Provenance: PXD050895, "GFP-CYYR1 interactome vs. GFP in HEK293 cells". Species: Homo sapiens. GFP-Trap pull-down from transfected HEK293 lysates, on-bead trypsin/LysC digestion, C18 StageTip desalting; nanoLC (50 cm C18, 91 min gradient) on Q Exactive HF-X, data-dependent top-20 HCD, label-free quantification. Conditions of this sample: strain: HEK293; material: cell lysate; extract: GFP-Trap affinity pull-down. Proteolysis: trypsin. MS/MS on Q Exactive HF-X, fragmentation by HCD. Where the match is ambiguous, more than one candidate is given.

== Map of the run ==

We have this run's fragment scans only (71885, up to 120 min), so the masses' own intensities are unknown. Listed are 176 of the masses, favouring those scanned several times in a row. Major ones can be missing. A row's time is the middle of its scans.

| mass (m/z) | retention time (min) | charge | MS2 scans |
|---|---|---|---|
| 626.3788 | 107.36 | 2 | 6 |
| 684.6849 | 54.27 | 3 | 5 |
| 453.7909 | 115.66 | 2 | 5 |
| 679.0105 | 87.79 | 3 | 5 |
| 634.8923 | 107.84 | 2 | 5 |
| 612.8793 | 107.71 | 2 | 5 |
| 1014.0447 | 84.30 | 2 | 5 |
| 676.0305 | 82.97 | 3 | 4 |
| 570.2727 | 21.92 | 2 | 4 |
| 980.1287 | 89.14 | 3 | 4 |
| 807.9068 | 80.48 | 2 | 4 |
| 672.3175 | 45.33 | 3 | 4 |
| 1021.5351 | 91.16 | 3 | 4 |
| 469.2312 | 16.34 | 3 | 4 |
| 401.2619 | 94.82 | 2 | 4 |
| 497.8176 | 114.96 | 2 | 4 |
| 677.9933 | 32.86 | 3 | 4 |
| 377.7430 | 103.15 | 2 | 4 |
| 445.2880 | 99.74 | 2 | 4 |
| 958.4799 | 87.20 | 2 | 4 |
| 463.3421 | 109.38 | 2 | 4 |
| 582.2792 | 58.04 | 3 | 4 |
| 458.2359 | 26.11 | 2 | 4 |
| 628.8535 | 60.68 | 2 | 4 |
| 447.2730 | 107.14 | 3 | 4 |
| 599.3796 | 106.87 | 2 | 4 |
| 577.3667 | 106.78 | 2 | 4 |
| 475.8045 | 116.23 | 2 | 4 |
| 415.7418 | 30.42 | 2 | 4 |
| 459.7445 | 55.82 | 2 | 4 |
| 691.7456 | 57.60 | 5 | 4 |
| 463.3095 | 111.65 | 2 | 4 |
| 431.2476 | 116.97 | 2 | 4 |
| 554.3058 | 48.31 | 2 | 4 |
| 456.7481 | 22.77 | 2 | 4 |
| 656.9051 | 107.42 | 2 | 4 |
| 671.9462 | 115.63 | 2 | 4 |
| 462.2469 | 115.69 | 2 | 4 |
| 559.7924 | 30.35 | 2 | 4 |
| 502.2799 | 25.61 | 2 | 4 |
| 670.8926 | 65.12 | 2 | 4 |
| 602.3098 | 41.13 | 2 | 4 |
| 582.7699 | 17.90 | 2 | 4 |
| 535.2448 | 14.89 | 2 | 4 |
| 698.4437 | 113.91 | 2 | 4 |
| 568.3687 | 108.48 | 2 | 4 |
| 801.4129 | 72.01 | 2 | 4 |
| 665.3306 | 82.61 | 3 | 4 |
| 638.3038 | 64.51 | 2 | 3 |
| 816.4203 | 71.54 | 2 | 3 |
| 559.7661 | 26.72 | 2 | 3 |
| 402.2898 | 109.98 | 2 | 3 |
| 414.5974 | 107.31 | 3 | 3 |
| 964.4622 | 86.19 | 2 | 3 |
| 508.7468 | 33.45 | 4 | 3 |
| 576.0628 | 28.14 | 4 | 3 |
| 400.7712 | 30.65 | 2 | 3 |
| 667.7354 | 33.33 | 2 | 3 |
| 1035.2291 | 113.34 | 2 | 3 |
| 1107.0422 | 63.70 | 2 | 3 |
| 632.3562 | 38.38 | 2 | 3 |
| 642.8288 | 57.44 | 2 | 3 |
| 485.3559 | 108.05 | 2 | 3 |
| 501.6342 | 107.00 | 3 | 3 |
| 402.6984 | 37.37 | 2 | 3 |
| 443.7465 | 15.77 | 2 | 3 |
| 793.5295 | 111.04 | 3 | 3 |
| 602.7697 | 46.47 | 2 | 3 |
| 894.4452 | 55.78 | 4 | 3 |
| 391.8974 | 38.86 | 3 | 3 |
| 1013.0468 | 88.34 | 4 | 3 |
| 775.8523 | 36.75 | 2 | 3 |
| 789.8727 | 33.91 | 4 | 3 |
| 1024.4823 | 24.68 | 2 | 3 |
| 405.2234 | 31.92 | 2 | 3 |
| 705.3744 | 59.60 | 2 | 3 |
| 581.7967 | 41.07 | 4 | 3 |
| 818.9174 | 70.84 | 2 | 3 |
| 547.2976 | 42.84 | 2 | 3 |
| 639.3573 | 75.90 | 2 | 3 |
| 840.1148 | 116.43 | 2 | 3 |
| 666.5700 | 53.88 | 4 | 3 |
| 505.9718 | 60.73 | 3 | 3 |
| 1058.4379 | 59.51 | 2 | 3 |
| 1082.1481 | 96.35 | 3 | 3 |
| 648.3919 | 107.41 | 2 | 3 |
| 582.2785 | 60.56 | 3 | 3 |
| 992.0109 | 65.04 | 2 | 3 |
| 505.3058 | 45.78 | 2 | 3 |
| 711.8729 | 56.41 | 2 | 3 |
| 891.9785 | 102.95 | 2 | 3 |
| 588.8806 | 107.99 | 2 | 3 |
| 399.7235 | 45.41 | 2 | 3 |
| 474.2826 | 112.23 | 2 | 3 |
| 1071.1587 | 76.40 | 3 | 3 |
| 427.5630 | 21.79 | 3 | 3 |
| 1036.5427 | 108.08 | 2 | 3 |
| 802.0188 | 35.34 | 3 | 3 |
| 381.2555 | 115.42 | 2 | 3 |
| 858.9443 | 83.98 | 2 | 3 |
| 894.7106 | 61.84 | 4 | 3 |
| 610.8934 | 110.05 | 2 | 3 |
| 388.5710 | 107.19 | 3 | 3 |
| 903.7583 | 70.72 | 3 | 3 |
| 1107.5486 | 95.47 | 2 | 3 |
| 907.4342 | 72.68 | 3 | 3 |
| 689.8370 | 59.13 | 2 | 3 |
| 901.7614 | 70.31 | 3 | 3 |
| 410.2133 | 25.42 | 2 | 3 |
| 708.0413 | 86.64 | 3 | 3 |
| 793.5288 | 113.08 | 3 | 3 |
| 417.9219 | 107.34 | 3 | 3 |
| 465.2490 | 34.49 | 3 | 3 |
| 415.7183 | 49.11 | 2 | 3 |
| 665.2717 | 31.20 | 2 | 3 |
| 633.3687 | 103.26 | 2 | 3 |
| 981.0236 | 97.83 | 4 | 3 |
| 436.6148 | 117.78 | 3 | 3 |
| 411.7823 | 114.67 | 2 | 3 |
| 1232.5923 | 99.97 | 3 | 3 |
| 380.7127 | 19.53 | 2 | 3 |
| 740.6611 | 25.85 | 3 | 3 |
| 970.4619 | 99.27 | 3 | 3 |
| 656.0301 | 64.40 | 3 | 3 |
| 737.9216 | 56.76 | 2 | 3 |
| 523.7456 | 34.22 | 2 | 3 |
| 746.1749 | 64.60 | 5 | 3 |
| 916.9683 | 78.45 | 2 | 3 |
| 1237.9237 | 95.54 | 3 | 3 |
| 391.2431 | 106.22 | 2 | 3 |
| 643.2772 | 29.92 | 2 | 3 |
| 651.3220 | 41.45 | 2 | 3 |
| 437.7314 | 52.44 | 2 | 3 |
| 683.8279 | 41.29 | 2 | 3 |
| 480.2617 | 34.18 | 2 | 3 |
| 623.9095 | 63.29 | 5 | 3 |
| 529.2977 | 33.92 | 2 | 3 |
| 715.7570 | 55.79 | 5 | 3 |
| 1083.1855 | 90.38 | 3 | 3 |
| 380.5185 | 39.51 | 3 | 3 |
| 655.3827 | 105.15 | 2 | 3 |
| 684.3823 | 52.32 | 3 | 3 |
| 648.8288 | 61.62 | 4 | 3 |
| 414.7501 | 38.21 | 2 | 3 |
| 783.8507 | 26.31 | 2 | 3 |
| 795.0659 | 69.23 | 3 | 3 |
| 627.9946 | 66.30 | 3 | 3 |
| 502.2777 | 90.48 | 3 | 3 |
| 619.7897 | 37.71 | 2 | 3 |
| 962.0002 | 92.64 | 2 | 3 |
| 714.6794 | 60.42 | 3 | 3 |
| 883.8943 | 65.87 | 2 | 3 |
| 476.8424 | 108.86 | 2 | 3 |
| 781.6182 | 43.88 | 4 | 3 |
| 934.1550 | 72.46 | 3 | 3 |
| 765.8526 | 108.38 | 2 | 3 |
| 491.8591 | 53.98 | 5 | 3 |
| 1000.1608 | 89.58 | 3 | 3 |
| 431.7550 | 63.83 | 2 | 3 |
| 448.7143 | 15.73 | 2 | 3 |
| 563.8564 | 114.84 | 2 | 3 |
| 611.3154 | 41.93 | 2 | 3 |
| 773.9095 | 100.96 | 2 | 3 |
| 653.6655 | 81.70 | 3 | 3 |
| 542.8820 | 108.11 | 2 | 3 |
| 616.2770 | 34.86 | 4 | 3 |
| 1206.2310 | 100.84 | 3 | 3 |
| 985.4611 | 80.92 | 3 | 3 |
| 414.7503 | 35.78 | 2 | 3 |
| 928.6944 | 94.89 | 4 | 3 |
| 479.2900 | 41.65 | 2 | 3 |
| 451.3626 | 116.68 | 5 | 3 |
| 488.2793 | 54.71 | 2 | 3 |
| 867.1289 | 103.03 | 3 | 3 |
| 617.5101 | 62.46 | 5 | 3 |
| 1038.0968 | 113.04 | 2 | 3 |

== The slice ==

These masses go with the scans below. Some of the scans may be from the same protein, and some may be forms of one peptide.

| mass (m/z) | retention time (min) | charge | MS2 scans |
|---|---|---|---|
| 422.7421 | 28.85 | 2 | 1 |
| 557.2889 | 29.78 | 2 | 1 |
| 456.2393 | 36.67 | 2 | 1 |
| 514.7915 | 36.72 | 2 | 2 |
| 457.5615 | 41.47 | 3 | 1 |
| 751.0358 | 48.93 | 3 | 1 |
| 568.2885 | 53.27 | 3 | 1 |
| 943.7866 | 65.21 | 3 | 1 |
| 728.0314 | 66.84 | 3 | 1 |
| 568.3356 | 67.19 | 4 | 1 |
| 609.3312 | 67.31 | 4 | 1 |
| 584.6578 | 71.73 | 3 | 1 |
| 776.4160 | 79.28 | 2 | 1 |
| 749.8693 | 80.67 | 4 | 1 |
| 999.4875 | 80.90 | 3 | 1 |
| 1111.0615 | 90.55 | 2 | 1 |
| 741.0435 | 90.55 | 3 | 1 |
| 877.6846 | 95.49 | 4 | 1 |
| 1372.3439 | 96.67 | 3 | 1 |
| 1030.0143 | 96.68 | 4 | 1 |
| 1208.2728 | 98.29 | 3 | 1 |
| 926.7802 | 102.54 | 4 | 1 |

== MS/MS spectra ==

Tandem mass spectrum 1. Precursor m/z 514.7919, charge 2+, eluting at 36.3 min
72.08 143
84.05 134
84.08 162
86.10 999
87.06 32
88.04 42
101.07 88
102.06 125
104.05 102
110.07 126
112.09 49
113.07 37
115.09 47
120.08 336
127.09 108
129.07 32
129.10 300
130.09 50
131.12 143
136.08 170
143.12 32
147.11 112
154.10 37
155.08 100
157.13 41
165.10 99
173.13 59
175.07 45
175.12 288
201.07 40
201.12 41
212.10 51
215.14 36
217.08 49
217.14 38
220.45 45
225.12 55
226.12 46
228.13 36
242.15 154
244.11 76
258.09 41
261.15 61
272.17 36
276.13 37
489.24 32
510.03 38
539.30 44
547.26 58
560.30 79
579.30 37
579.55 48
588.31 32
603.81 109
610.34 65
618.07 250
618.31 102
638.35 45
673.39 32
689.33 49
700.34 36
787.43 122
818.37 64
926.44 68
Assigned peaks:
147.11  y1 +K
261.15  y2 +N
560.30  y5 +GEL
673.39  y6 +L
787.43  y7 +N
242.15  b2 +LQ
129.10  y1-H2O
130.09  y1-NH3
225.12  b2-NH3
84.05  immonium E-H2O
84.08  immonium K-NH3
86.10  immonium L/I
87.06  immonium N
101.07  immonium Q
102.06  immonium E
What it could be:
1. LQNLGELNK (99%)

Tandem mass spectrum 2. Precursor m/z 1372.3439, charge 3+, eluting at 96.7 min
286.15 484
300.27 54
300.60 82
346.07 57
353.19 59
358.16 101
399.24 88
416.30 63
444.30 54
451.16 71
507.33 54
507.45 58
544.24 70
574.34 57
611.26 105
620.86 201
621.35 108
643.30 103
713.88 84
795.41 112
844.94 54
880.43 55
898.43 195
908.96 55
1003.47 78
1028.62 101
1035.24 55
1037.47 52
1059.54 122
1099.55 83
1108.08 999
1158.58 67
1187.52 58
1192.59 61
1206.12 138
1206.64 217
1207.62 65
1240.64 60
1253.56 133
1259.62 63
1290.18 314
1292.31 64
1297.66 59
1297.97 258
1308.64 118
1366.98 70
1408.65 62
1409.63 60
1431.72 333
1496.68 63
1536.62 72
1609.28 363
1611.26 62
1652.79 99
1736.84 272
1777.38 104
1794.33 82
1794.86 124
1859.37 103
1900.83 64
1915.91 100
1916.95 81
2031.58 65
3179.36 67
Assigned peaks:
574.34  y5
1028.62  y9
620.86  y11^2 +PD
713.88  y13^2 +GE
795.41  y14^2 +Y
844.94  y15^2 +V
908.96  y17^2 +GA
1059.54  y20^2 +PGF
1108.08  y21^2 +P
1206.12  y23^2 +PV
1290.18  y25^2 +PA
1431.72  y28^2 +PGE
1609.28  y31^2 +PEE
1652.79  y32^2 +S
1736.84  y34^2 +PA
286.15  b2 +VW
399.24  b3 +L
643.30  b5 +ED
898.43  b8 +PAS
1253.56  b11 +PEE
1099.55  y21-NH3^2
880.43  b8-H2O
358.16  int(LED)
544.24  int(WLED)
611.26  int(PASPEE)
What it could be:
1. VWLEDPASPEEPGEPAPVPPGFGAVYGEPDLVLEVSGRR (90%)

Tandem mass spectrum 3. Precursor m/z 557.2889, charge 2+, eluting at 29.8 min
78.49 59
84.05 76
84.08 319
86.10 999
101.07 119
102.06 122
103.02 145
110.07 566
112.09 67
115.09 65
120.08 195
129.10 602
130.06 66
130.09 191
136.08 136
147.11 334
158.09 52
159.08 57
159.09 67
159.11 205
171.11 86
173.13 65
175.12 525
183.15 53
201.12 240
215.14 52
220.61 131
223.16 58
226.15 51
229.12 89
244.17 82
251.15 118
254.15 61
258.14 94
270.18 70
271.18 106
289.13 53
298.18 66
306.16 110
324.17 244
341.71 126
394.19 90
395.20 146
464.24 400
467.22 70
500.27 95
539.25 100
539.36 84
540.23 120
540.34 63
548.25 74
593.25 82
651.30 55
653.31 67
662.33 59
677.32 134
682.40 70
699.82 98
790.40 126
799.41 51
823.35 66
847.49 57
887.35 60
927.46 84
Assigned peaks:
147.11  y1 +K
677.32  y5
790.40  y6 +L
927.46  y7 +H
464.24  y7^2
324.17  b3 +SVH
129.10  y1-H2O
130.09  y1-NH3
258.14  y2-NH3
306.16  b3-H2O
159.11  a2
467.22  int(HLSE)
84.05  immonium E-H2O
84.08  immonium K-NH3
86.10  immonium L/I
101.07  immonium Q
102.06  immonium E
110.07  immonium H
159.09  immonium W
What it could be:
1. SVHLSEWQK (99%)

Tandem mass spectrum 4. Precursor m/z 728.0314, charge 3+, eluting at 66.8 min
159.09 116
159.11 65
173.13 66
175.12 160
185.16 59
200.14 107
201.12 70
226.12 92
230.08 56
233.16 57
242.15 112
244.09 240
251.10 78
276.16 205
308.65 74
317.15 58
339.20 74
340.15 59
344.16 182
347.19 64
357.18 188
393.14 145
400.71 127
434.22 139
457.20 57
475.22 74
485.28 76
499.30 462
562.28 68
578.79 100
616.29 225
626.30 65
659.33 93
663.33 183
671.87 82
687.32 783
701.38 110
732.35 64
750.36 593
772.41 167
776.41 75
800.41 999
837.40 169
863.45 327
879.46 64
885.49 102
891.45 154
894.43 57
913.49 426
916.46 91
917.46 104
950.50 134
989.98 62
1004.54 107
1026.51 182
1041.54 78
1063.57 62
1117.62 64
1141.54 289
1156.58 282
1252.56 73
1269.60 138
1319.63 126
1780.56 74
Assigned peaks:
276.16  y2 +KE
347.19  y3 +A
434.22  y4 +S
562.28  y5 +Q
663.33  y6 +T
750.36  y7 +S
863.45  y8 +I
1026.51  y9 +Y
1141.54  y10 +D
1269.60  y11 +Q
616.29  b5
308.65  b5^2
687.32  b6 +A
344.16  b6^2
800.41  b7 +L
400.71  b7^2
913.49  b8 +L
1041.54  b9 +Q
1156.58  b10 +D
578.79  b10^2
1319.63  b11 +Y
732.35  y7-H2O
1252.56  y11-NH3
626.30  y11-H2O^2
659.33  a6
772.41  a7
173.13  int(IS-CO)
200.14  int(AK)
201.12  int(IS)
242.15  int(LQ)
244.09  int(QD)
317.15  int(STQ)
357.18  int(LQD)
What it could be:
1. RMEAQALLQDYISTQSAKE (99%)

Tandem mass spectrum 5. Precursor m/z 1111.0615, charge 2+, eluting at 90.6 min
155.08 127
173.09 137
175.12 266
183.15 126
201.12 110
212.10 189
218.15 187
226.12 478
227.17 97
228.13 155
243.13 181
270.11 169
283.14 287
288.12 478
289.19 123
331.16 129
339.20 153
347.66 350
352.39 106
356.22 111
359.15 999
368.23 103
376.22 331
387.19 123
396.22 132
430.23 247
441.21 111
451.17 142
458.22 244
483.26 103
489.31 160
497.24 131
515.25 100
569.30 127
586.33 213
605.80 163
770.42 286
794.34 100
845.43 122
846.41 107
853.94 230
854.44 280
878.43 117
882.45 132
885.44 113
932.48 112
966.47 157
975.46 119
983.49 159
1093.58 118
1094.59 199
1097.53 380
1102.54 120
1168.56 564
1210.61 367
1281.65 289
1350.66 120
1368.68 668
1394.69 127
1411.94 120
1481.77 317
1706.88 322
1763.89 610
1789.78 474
Assigned peaks:
218.15  y2 +AK
289.19  y3 +A
376.22  y4 +S
489.31  y5 +L
983.49  y9
1097.53  y10 +N
1168.56  y11 +A
1281.65  y12 +L
1368.68  y13 +S
1481.77  y14 +L
1706.88  y16 +PQ
853.94  y16^2
1763.89  y17 +G
882.45  y17^2
173.09  b2 +AT
288.12  b3 +D
359.15  b4 +A
458.22  b5 +V
515.25  b6 +G
201.12  y2-NH3
966.47  y9-NH3
845.43  y16-NH3^2
155.08  b2-H2O
270.11  b3-H2O
497.24  b6-H2O
331.16  a4
430.23  a5
1102.54  p-NH3^2
226.12  int(PQ)
228.13  int(AVG)
283.14  int(GPQ)
339.20  int(PQL)
387.19  int(TDAV)
396.22  int(GPQL)
854.44  y16^2 M+1
What it could be:
1. ATDAVGPQLSLANCYEVLSAAK (99%)

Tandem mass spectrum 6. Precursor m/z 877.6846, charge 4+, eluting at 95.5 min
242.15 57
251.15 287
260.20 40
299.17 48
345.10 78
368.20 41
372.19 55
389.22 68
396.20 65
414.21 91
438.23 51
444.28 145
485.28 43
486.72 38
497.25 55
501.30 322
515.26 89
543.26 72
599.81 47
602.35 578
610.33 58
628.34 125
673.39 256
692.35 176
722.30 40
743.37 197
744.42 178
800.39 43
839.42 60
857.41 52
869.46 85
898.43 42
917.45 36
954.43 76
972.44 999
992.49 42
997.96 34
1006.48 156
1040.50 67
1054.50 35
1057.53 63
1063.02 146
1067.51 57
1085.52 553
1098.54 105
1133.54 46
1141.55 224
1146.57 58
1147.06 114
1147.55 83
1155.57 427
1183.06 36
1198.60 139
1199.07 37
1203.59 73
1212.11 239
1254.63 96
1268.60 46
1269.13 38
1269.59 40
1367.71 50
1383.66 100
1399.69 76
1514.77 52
Assigned peaks: no ion series assigned
What it could be: unassigned

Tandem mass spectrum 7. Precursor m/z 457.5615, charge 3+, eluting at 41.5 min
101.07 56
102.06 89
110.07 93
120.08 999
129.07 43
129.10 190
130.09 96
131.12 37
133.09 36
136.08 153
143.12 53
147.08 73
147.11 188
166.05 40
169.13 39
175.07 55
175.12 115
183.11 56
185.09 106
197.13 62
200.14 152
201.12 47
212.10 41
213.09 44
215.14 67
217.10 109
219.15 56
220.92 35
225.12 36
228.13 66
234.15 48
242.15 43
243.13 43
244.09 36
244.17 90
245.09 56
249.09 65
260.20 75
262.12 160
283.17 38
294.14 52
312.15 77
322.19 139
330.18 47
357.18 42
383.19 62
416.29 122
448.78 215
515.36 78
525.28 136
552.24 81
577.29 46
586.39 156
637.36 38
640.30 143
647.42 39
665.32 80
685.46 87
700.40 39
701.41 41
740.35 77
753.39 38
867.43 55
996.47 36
Assigned peaks:
147.11  y1 +K
234.15  y2 +S
525.28  y5 +GPH
640.30  y6 +D
753.39  y7 +I
867.43  y8 +N
996.47  y9 +E
262.12  b2 +FN
129.10  y1-H2O
130.09  y1-NH3
245.09  b2-NH3
357.18  int(NIE)
383.19  int(IDGP)
102.06  immonium E
110.07  immonium H
120.08  immonium F
What it could be:
1. FNIENIDGPHSK (99%)

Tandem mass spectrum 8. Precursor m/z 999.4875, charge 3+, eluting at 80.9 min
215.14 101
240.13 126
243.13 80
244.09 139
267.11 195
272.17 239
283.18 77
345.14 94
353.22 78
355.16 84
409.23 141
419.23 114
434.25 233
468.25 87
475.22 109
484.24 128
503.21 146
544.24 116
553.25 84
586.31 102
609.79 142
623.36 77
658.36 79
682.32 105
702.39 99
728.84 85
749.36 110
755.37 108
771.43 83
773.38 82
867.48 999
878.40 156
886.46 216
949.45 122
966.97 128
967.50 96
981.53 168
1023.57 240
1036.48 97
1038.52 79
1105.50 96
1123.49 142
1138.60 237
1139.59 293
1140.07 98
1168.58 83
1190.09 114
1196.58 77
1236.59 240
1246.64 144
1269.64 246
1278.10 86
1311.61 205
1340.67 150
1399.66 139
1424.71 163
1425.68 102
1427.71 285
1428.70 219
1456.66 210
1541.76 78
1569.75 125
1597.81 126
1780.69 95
Assigned peaks:
272.17  y2 +PR
409.23  y3 +H
623.36  y5 +TL
867.48  y7 +PF
434.25  y7^2
1023.57  y9 +GV
1138.60  y10 +D
1269.64  y11 +M
1340.67  y12 +A
1427.71  y13 +S
1597.81  y15 +GI
749.36  b6
878.40  b7 +E
949.45  b8 +A
475.22  b8^2
1036.48  b9 +S
1123.49  b10 +S
1236.59  b11 +L
1399.66  b12 +Y
1456.66  b13 +G
728.84  b13^2
1569.75  b14 +I
1105.50  b10-H2O
553.25  b10-H2O^2
609.79  b11-H2O^2
1541.76  a14
215.14  int(TL)
What it could be:
1. RNDSIYEASSLYGISAMDGVPFTLHPR (99%)

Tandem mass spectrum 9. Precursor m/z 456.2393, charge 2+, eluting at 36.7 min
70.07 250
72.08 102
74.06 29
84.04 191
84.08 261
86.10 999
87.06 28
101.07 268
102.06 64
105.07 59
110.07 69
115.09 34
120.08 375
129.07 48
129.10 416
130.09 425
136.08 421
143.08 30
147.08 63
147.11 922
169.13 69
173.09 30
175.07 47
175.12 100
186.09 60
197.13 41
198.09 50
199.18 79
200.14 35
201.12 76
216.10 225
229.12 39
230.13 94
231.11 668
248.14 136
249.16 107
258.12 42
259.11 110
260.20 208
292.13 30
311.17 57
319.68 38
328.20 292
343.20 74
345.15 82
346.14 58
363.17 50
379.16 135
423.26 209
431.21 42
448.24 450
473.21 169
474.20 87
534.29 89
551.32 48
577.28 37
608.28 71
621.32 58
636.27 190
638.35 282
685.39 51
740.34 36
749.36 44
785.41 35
Assigned peaks: no ion series assigned
What it could be: none found

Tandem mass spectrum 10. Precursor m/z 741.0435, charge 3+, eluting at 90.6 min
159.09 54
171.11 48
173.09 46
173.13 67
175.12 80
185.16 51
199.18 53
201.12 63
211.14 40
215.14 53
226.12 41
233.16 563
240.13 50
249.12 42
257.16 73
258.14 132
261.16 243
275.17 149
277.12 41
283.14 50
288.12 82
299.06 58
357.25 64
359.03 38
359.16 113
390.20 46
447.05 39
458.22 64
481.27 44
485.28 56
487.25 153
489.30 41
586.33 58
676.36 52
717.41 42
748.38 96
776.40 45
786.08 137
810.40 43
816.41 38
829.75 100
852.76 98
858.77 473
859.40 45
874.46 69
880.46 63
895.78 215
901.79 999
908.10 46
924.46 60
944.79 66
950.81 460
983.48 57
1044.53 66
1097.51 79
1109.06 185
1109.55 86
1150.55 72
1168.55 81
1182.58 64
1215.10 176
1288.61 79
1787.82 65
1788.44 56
The same neutral mass as scan 5, in a different charge state and at about the same time. Shared peaks include scan 5's b2, b3, b4, b5, y5, y9, y10 and y11.
Assigned peaks:
489.30  y5
717.41  y7 +EV
880.46  y8 +Y
983.48  y9 +C
1097.51  y10 +N
1168.55  y11 +A
173.09  b2 +AT
288.12  b3 +D
359.16  b4 +A
458.22  b5 +V
201.12  y2-NH3
1150.55  y11-H2O
What it could be:
1. ATDAVGPQLSLANCYEVLSAAK (90%)

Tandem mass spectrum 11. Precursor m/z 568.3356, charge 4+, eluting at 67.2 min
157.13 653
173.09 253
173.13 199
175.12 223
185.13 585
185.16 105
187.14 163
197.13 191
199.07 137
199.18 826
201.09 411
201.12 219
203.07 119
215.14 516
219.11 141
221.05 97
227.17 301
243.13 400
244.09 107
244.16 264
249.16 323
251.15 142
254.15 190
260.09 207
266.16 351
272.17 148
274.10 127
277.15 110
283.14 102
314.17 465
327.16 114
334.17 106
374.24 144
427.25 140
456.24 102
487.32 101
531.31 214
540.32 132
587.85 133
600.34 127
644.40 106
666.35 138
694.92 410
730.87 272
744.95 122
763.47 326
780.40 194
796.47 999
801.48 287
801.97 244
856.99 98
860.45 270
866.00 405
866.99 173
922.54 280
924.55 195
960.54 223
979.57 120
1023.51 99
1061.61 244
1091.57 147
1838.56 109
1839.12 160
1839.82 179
Assigned peaks:
175.12  y1 +R
600.34  y5
796.47  y7 +PV
924.55  y8 +K
1061.61  y9 +H
531.31  y9^2
587.85  y10^2 +I
644.40  y11^2 +L
694.92  y12^2 +T
801.48  y14^2 +NV
866.00  y15^2 +E
922.54  y16^2 +L
185.13  b2 +IA
314.17  b3 +E
427.25  b4 +L
856.99  y15-H2O^2
157.13  a2
What it could be:
1. IAELLENVTLIHKPVSLQPR (99%)
Probably co-isolated: IYGISFPDPK/2 at m/z 568.80, with y2 244.16, b2 277.15, b3 334.17, y4 456.24, y8 860.45, y9 1023.51

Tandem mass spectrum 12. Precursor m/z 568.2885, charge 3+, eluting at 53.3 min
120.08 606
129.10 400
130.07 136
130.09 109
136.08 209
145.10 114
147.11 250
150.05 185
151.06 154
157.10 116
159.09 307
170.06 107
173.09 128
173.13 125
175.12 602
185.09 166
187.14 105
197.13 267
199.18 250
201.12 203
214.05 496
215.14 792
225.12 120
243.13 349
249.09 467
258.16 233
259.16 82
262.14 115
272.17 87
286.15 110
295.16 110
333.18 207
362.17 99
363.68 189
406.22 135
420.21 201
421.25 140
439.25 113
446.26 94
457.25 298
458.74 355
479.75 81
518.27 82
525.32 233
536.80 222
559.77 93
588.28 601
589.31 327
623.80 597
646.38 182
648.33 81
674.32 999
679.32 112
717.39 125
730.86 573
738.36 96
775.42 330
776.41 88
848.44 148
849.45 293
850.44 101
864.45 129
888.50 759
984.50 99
Assigned peaks:
175.12  y1 +R
589.31  y4 +IWD
295.16  y4^2
458.74  y8^2
559.77  y10^2 +SD
588.28  y11^2 +G
623.80  y12^2 +A
674.32  y13^2 +T
730.86  y14^2 +L
243.13  b2 +EL
286.15  y4-H2O^2
225.12  b2-H2O
439.25  b4-H2O
215.14  a2
159.09  immonium W
What it could be:
1. ELLTAGSDGRGGIWDR (99%)
Probably co-isolated: TM(+15.99)LESLIADK/2 at m/z 568.80, with y1 147.11, b2 249.09, y2 262.14, y3 333.18, b3 362.17, y4 446.26, y6 646.38, y7 775.42, y8 888.50

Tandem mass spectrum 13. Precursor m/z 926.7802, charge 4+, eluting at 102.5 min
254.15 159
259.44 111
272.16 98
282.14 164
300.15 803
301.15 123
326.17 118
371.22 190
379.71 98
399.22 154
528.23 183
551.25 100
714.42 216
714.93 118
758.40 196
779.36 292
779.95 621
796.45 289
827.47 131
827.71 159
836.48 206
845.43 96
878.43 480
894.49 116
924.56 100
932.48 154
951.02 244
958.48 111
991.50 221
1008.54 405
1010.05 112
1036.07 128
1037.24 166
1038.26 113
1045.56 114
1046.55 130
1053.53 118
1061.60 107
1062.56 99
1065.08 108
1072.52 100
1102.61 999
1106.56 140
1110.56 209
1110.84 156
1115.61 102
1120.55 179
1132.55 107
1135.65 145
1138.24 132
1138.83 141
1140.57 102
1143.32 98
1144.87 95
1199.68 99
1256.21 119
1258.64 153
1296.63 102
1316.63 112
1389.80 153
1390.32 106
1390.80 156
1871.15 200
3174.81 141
Compared with scan 11, the neutral mass is about 1433.78 Da heavier. Shared peaks include that scan's y7, y8 and y9.
Assigned peaks:
796.45  y7
924.56  y8 +K
1061.60  y9 +H
1135.65  y20^2
1199.68  y21^2 +K
1389.80  y25^2
1037.24  y28^3 +SED
1102.61  y30^3 +PV
300.15  b3 +EGL
399.22  b4 +V
282.14  b3-H2O
3174.81  b30-NH3
272.16  a3
371.22  a4
528.23  int(PVSED)
What it could be:
1. EGLVPVSEDPVAIKIAELLENVTLIHKPVSLQPR (60%)

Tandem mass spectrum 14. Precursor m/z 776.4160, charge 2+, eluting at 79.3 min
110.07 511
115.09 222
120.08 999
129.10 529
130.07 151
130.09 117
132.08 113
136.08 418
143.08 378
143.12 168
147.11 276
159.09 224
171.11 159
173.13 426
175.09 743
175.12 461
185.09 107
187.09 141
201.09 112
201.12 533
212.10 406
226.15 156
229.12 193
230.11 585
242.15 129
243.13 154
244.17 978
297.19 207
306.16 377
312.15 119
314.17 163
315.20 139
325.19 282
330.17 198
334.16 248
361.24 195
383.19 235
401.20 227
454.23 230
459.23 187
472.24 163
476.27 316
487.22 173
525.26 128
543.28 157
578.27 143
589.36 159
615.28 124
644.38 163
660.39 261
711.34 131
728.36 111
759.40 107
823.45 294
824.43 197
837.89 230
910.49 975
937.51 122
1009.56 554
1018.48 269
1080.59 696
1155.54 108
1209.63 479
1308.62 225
Assigned peaks:
147.11  y1 +K
361.24  y3 +TL
476.27  y4 +D
589.36  y5 +I
660.39  y6 +A
823.45  y7 +Y
910.49  y8 +S
1009.56  y9 +V
1080.59  y10 +A
1209.63  y11 +E
143.08  b2 +AA
230.11  b3 +S
472.24  b5 +LE
543.28  b6 +A
129.10  y1-H2O
130.09  y1-NH3
212.10  b3-H2O
325.19  b4-H2O
454.23  b5-H2O
525.26  b6-H2O
115.09  a2
312.15  int(SLE-H2O)
314.17  int(LEA)
330.17  int(SLE)
401.20  int(ASLE)
136.08  immonium Y
What it could be:
1. AASLEAVSYAIDTLK (99%)

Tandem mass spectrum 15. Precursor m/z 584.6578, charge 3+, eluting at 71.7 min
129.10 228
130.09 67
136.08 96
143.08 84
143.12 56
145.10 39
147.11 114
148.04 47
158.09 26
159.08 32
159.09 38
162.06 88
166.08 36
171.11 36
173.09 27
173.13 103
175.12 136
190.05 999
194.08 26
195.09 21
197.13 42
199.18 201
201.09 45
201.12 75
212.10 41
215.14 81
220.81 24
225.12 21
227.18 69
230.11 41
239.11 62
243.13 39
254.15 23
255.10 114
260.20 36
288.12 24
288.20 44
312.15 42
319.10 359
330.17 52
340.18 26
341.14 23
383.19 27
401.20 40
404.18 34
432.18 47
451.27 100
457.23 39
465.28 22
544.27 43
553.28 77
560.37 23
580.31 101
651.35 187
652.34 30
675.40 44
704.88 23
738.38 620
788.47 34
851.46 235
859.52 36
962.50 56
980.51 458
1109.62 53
Assigned peaks:
147.11  y1 +K
560.37  y5
675.40  y6 +D
788.47  y7 +I
859.52  y8 +A
1109.62  y10 +SY
704.88  y13^2 +EAV
143.08  b2 +AA
230.11  b3 +S
129.10  y1-H2O
130.09  y1-NH3
201.12  y2-NH3
212.10  b3-H2O
136.08  immonium Y
What it could be:
1. AASLEAVSYAIDTLKAK isolated at M+1 (90%)

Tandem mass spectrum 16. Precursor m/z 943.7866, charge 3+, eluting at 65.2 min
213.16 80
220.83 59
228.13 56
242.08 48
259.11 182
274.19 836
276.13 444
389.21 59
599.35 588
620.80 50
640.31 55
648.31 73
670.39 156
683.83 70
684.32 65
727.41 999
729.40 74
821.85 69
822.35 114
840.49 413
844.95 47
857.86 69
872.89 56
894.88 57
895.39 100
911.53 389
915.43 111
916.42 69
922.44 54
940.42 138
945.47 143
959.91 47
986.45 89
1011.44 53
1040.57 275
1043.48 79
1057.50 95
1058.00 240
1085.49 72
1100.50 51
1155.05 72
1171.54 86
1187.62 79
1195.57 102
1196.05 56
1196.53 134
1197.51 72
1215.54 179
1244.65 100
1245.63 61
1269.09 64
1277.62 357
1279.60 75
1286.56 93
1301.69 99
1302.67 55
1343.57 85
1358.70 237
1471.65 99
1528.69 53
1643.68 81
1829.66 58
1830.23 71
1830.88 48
Assigned peaks:
274.19  y2 +VR
389.21  y3 +D
599.35  y5 +PL
670.39  y6 +A
727.41  y7 +G
840.49  y8 +L
911.53  y9 +A
1040.57  y10 +E
1244.65  y12 +GF
1301.69  y13 +G
1358.70  y14 +G
922.44  y20^2
1277.62  y27^2
276.13  b2 +FQ
915.43  b8
986.45  b9 +A
1043.48  b10 +G
1100.50  b11 +G
1215.54  b12 +D
1286.56  b13 +A
1343.57  b14 +G
1471.65  b15 +Q
1528.69  b16 +G
821.85  b18^2 +GG
895.39  b19^2 +F
959.91  b20^2 +E
1269.09  y27-NH3^2
259.11  b2-NH3
1197.51  b12-H2O
640.31  int(PAREGE)
822.35  b18^2 M+1
What it could be:
1. FQPAREGEAGGDAGQGGGFEALGAPLDVR (99%)

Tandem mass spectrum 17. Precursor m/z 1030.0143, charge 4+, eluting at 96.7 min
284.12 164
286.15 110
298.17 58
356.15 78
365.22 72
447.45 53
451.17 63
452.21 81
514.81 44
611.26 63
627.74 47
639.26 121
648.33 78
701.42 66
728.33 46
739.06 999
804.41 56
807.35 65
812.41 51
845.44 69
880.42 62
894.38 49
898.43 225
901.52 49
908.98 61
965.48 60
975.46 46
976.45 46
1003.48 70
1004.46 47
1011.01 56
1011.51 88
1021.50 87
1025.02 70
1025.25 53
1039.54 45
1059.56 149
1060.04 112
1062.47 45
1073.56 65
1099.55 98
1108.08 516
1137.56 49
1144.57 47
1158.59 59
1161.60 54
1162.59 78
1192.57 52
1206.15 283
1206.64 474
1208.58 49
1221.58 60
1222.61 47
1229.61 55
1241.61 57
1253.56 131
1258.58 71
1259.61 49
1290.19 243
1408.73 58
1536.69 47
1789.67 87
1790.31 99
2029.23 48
Assigned peaks:
514.81  y9^2
908.98  y17^2
1011.01  y19^2 +GF
1059.56  y20^2 +P
1108.08  y21^2 +P
739.06  y21^3
1206.15  y23^2 +PV
1290.19  y25^2 +PA
286.15  b2 +VW
898.43  b8
1253.56  b11 +PEE
1536.69  b14 +PGE
1408.73  y13-H2O
1099.55  y21-NH3^2
880.42  b8-H2O
1025.02  p-H2O^4
1025.25  p-NH3^4
284.12  int(DPA)
356.15  int(PEE)
365.22  int(PAPV)
452.21  int(PGEPA)
611.26  int(PASPEE)
639.26  int(PEEPGE)
1011.51  y19^2 M+1
What it could be:
1. VWLEDPASPEEPGEPAPVPPGFGAVYGEPDLVLEVSGRR isolated at M+2 (90%)

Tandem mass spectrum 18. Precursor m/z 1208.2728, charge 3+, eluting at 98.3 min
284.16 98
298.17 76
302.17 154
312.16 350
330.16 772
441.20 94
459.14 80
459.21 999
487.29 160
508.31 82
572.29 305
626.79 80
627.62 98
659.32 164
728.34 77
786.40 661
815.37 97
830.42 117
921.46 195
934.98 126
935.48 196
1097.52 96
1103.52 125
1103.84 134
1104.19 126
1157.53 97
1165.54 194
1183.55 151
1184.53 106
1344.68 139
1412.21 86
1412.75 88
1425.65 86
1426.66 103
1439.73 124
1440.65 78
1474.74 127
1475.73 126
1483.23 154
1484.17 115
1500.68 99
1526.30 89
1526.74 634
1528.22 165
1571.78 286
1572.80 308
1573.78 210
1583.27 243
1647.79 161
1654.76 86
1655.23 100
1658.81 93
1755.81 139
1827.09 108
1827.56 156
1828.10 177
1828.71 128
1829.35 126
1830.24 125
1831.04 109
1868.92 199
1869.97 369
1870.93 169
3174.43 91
Assigned peaks:
487.29  y4
921.46  y8
1165.54  y10 +ED
1474.74  y13 +PLV
1571.78  y14 +P
786.40  y14^2
1658.81  y15 +S
934.98  y17^2 +PL
330.16  b3 +(+42.01)-SSL
459.21  b4 +E
572.29  b5 +I
659.32  b6 +S
1573.78  y29-H2O^2
312.16  b3-H2O
441.20  b4-H2O
728.34  b7-H2O
815.37  b8-H2O
302.17  a3
298.17  int(PLS)
935.48  y17^2 M+1
What it could be:
1. (+42.01)-SSLEISSSCFSLETKLPLSPPLVEDSAFEPSRK (90%)

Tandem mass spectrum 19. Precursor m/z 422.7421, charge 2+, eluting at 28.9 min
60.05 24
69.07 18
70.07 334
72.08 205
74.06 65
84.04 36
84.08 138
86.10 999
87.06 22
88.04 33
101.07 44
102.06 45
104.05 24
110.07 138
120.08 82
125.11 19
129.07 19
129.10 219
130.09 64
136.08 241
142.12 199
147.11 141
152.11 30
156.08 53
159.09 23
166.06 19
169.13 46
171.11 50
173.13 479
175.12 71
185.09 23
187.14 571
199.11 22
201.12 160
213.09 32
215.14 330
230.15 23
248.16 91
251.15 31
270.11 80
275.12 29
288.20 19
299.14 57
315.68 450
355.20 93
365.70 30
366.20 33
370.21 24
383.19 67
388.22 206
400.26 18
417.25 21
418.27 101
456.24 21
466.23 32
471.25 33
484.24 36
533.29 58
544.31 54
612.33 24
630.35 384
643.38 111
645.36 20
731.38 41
Assigned peaks:
147.11  y1 +K
248.16  y2 +T
418.27  y4 +GI
533.29  y5 +D
630.35  y6 +P
315.68  y6^2
366.20  y7^2 +T
215.14  b2 +IT
484.24  b5 +PDG
129.10  y1-H2O
130.09  y1-NH3
230.15  y2-H2O
201.12  y4-NH3^2
612.33  y6-H2O
466.23  b5-H2O
187.14  a2
456.24  a5
171.11  int(GI)
185.09  int(PD-CO)
199.11  int(TP)
213.09  int(PD)
270.11  int(PDG)
383.19  int(PDGI)
70.07  immonium P
74.06  immonium T
84.08  immonium K-NH3
86.10  immonium L/I
88.04  immonium D
What it could be:
1. ITPDGITK (99%)

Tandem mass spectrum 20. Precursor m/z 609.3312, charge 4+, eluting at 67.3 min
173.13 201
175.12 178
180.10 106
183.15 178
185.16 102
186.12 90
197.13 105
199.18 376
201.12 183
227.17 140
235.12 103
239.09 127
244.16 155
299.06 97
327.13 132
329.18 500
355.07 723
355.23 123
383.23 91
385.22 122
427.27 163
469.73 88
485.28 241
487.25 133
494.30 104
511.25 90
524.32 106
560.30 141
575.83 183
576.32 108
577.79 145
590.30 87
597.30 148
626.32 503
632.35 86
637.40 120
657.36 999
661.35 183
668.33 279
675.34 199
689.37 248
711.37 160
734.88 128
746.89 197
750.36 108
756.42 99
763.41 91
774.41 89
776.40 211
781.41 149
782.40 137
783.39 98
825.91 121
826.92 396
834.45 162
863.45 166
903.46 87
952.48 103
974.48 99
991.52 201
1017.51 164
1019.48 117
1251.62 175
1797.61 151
Assigned peaks:
175.12  y1 +R
590.30  y5
661.35  y6 +A
1017.51  y9 +NEI
577.79  y10^2 +H
1251.62  y11 +P
626.32  y11^2
711.37  y13^2 +GL
746.89  y14^2 +A
782.40  y15^2 +A
825.91  y16^2 +S
427.27  b4
524.32  b5 +P
637.40  b6 +I
What it could be:
1. GQKIPIFSAAGLPHNEIAAQICR (99%)

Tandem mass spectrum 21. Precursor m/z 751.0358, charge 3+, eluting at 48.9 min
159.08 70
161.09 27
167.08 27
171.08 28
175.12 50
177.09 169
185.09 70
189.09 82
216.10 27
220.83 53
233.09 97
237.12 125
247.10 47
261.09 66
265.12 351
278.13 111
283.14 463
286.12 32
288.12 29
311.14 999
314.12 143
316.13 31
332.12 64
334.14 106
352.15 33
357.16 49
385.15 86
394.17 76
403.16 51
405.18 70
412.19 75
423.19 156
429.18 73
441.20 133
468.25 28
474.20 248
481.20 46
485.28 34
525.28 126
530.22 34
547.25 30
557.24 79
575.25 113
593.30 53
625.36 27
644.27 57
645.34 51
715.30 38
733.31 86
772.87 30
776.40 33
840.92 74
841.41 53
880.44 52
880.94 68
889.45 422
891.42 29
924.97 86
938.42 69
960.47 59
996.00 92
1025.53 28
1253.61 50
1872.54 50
Assigned peaks:
468.25  y4
525.28  y5 +G
840.92  y15^2
889.45  y16^2 +P
924.97  y17^2 +A
960.47  y18^2 +A
996.00  y19^2 +A
261.09  b2 +EM
332.12  b3 +A
403.16  b4 +A
474.20  b5 +A
880.44  y16-H2O^2
880.94  y16-NH3^2
314.12  b3-H2O
385.15  b4-H2O
233.09  a2
What it could be:
1. EMAAAPPGRFNIENIDGPHSK (90%)

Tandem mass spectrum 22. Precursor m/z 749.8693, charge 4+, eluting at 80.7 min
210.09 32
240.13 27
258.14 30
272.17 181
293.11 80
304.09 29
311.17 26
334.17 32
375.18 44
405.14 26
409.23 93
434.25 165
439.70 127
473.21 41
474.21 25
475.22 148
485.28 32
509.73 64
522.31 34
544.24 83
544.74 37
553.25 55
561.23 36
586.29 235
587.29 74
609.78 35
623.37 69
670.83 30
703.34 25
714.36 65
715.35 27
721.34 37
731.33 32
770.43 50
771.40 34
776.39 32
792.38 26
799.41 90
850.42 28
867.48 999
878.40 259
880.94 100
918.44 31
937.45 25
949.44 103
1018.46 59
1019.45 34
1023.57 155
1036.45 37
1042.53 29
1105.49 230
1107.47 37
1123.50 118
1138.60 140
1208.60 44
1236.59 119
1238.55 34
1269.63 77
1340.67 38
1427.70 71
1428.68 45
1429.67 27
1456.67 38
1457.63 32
Same neutral mass as scan 8, in a different charge state and at about the same time. The peaks in common include scan 8's y5, y7, y7^2, y9, y10, y11, y12 and y13.
Assigned peaks:
272.17  y2 +PR
409.23  y3 +H
623.37  y5 +TL
770.43  y6 +F
867.48  y7 +P
434.25  y7^2
1023.57  y9 +GV
1138.60  y10 +D
1269.63  y11 +M
1340.67  y12 +A
1427.70  y13 +S
714.36  y13^2
799.41  y15^2 +GI
880.94  y16^2 +Y
473.21  b4
586.29  b5 +I
375.18  b6^2 +Y
878.40  b7 +E
439.70  b7^2
949.44  b8 +A
475.22  b8^2
1123.50  b10 +SS
1236.59  b11 +L
1456.67  b13 +YG
1018.46  b9-H2O
1019.45  b9-NH3
509.73  b9-H2O^2
1105.49  b10-H2O
553.25  b10-H2O^2
609.78  b11-H2O^2
240.13  int(GIS-H2O)
258.14  int(GIS)
293.11  int(YE)
405.14  int(SAMD)
What it could be:
1. RNDSIYEASSLYGISAMDGVPFTLHPR (99%)

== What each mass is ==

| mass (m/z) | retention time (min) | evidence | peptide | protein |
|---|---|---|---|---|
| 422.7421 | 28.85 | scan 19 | ITPDGITK | USP10 |
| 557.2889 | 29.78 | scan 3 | SVHLSEWQK | FIGNL1 |
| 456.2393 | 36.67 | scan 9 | unknown | - |
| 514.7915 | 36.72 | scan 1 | LQNLGELNK | SESN1 |
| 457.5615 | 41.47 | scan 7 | FNIENIDGPHSK | NOPCHAP1 |
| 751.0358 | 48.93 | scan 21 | EMAAAPPGRFNIENIDGPHSK | NOPCHAP1 |
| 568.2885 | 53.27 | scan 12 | ELLTAGSDGRGGIWDR | NOPCHAP1 |
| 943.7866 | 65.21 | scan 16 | FQPAREGEAGGDAGQGGGFEALGAPLDVR | KBTBD11 |
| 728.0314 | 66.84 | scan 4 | RMEAQALLQDYISTQSAKE | AARSD1 |
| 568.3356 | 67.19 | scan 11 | IAELLENVTLIHKPVSLQPR | USP10 |
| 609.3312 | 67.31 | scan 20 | GQKIPIFSAAGLPHNEIAAQICR | ATP6V1B2 (or a close relative) |
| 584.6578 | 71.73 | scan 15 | AASLEAVSYAIDTLKAK isolated at M+1 | MOCS2 |
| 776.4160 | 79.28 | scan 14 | AASLEAVSYAIDTLK | MOCS2 |
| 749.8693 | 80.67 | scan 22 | RNDSIYEASSLYGISAMDGVPFTLHPR | MVB12A |
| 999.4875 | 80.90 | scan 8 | RNDSIYEASSLYGISAMDGVPFTLHPR | MVB12A |
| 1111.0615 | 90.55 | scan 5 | ATDAVGPQLSLANCYEVLSAAK | KBTBD11 |
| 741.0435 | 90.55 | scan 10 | ATDAVGPQLSLANCYEVLSAAK | KBTBD11 |
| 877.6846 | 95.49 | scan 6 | unknown | - |
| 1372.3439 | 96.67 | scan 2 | VWLEDPASPEEPGEPAPVPPGFGAVYGEPDLVLEVSGRR | KBTBD11 |
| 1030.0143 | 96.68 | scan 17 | VWLEDPASPEEPGEPAPVPPGFGAVYGEPDLVLEVSGRR isolated at M+2 | KBTBD11 |
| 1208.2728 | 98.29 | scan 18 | (+42.01)-SSLEISSSCFSLETKLPLSPPLVEDSAFEPSRK | MOCS2 |
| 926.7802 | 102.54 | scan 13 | EGLVPVSEDPVAIKIAELLENVTLIHKPVSLQPR (uncertain) | USP10, if the peptide is right |

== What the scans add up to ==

- Scans 2, 5, 10, 16 and 17: 3 peptides of Kelch repeat and BTB domain-containing protein 11 (KBTBD11, O94819). These scans cover residues 112-150, 223-244 and 573-601 of its 623 residues.
- Scans 7, 12 and 21: 3 peptides of NOP protein chaperone 1 (NOPCHAP1, Q8N5I9). These scans cover residues 28-43 and 89-109 of its 185 residues.
- Scans 11 and 19: 2 peptides of Ubiquitin carboxyl-terminal hydrolase 10 (USP10, Q14694). These scans cover residues 99-106 and 396-415 of its 798 residues. Scan 13 may belong here too.
- Scans 14, 15 and 18: 3 peptides of Molybdopterin synthase catalytic subunit (MOCS2, O96007). These scans cover residues 2-34 and 145-161 of its 188 residues.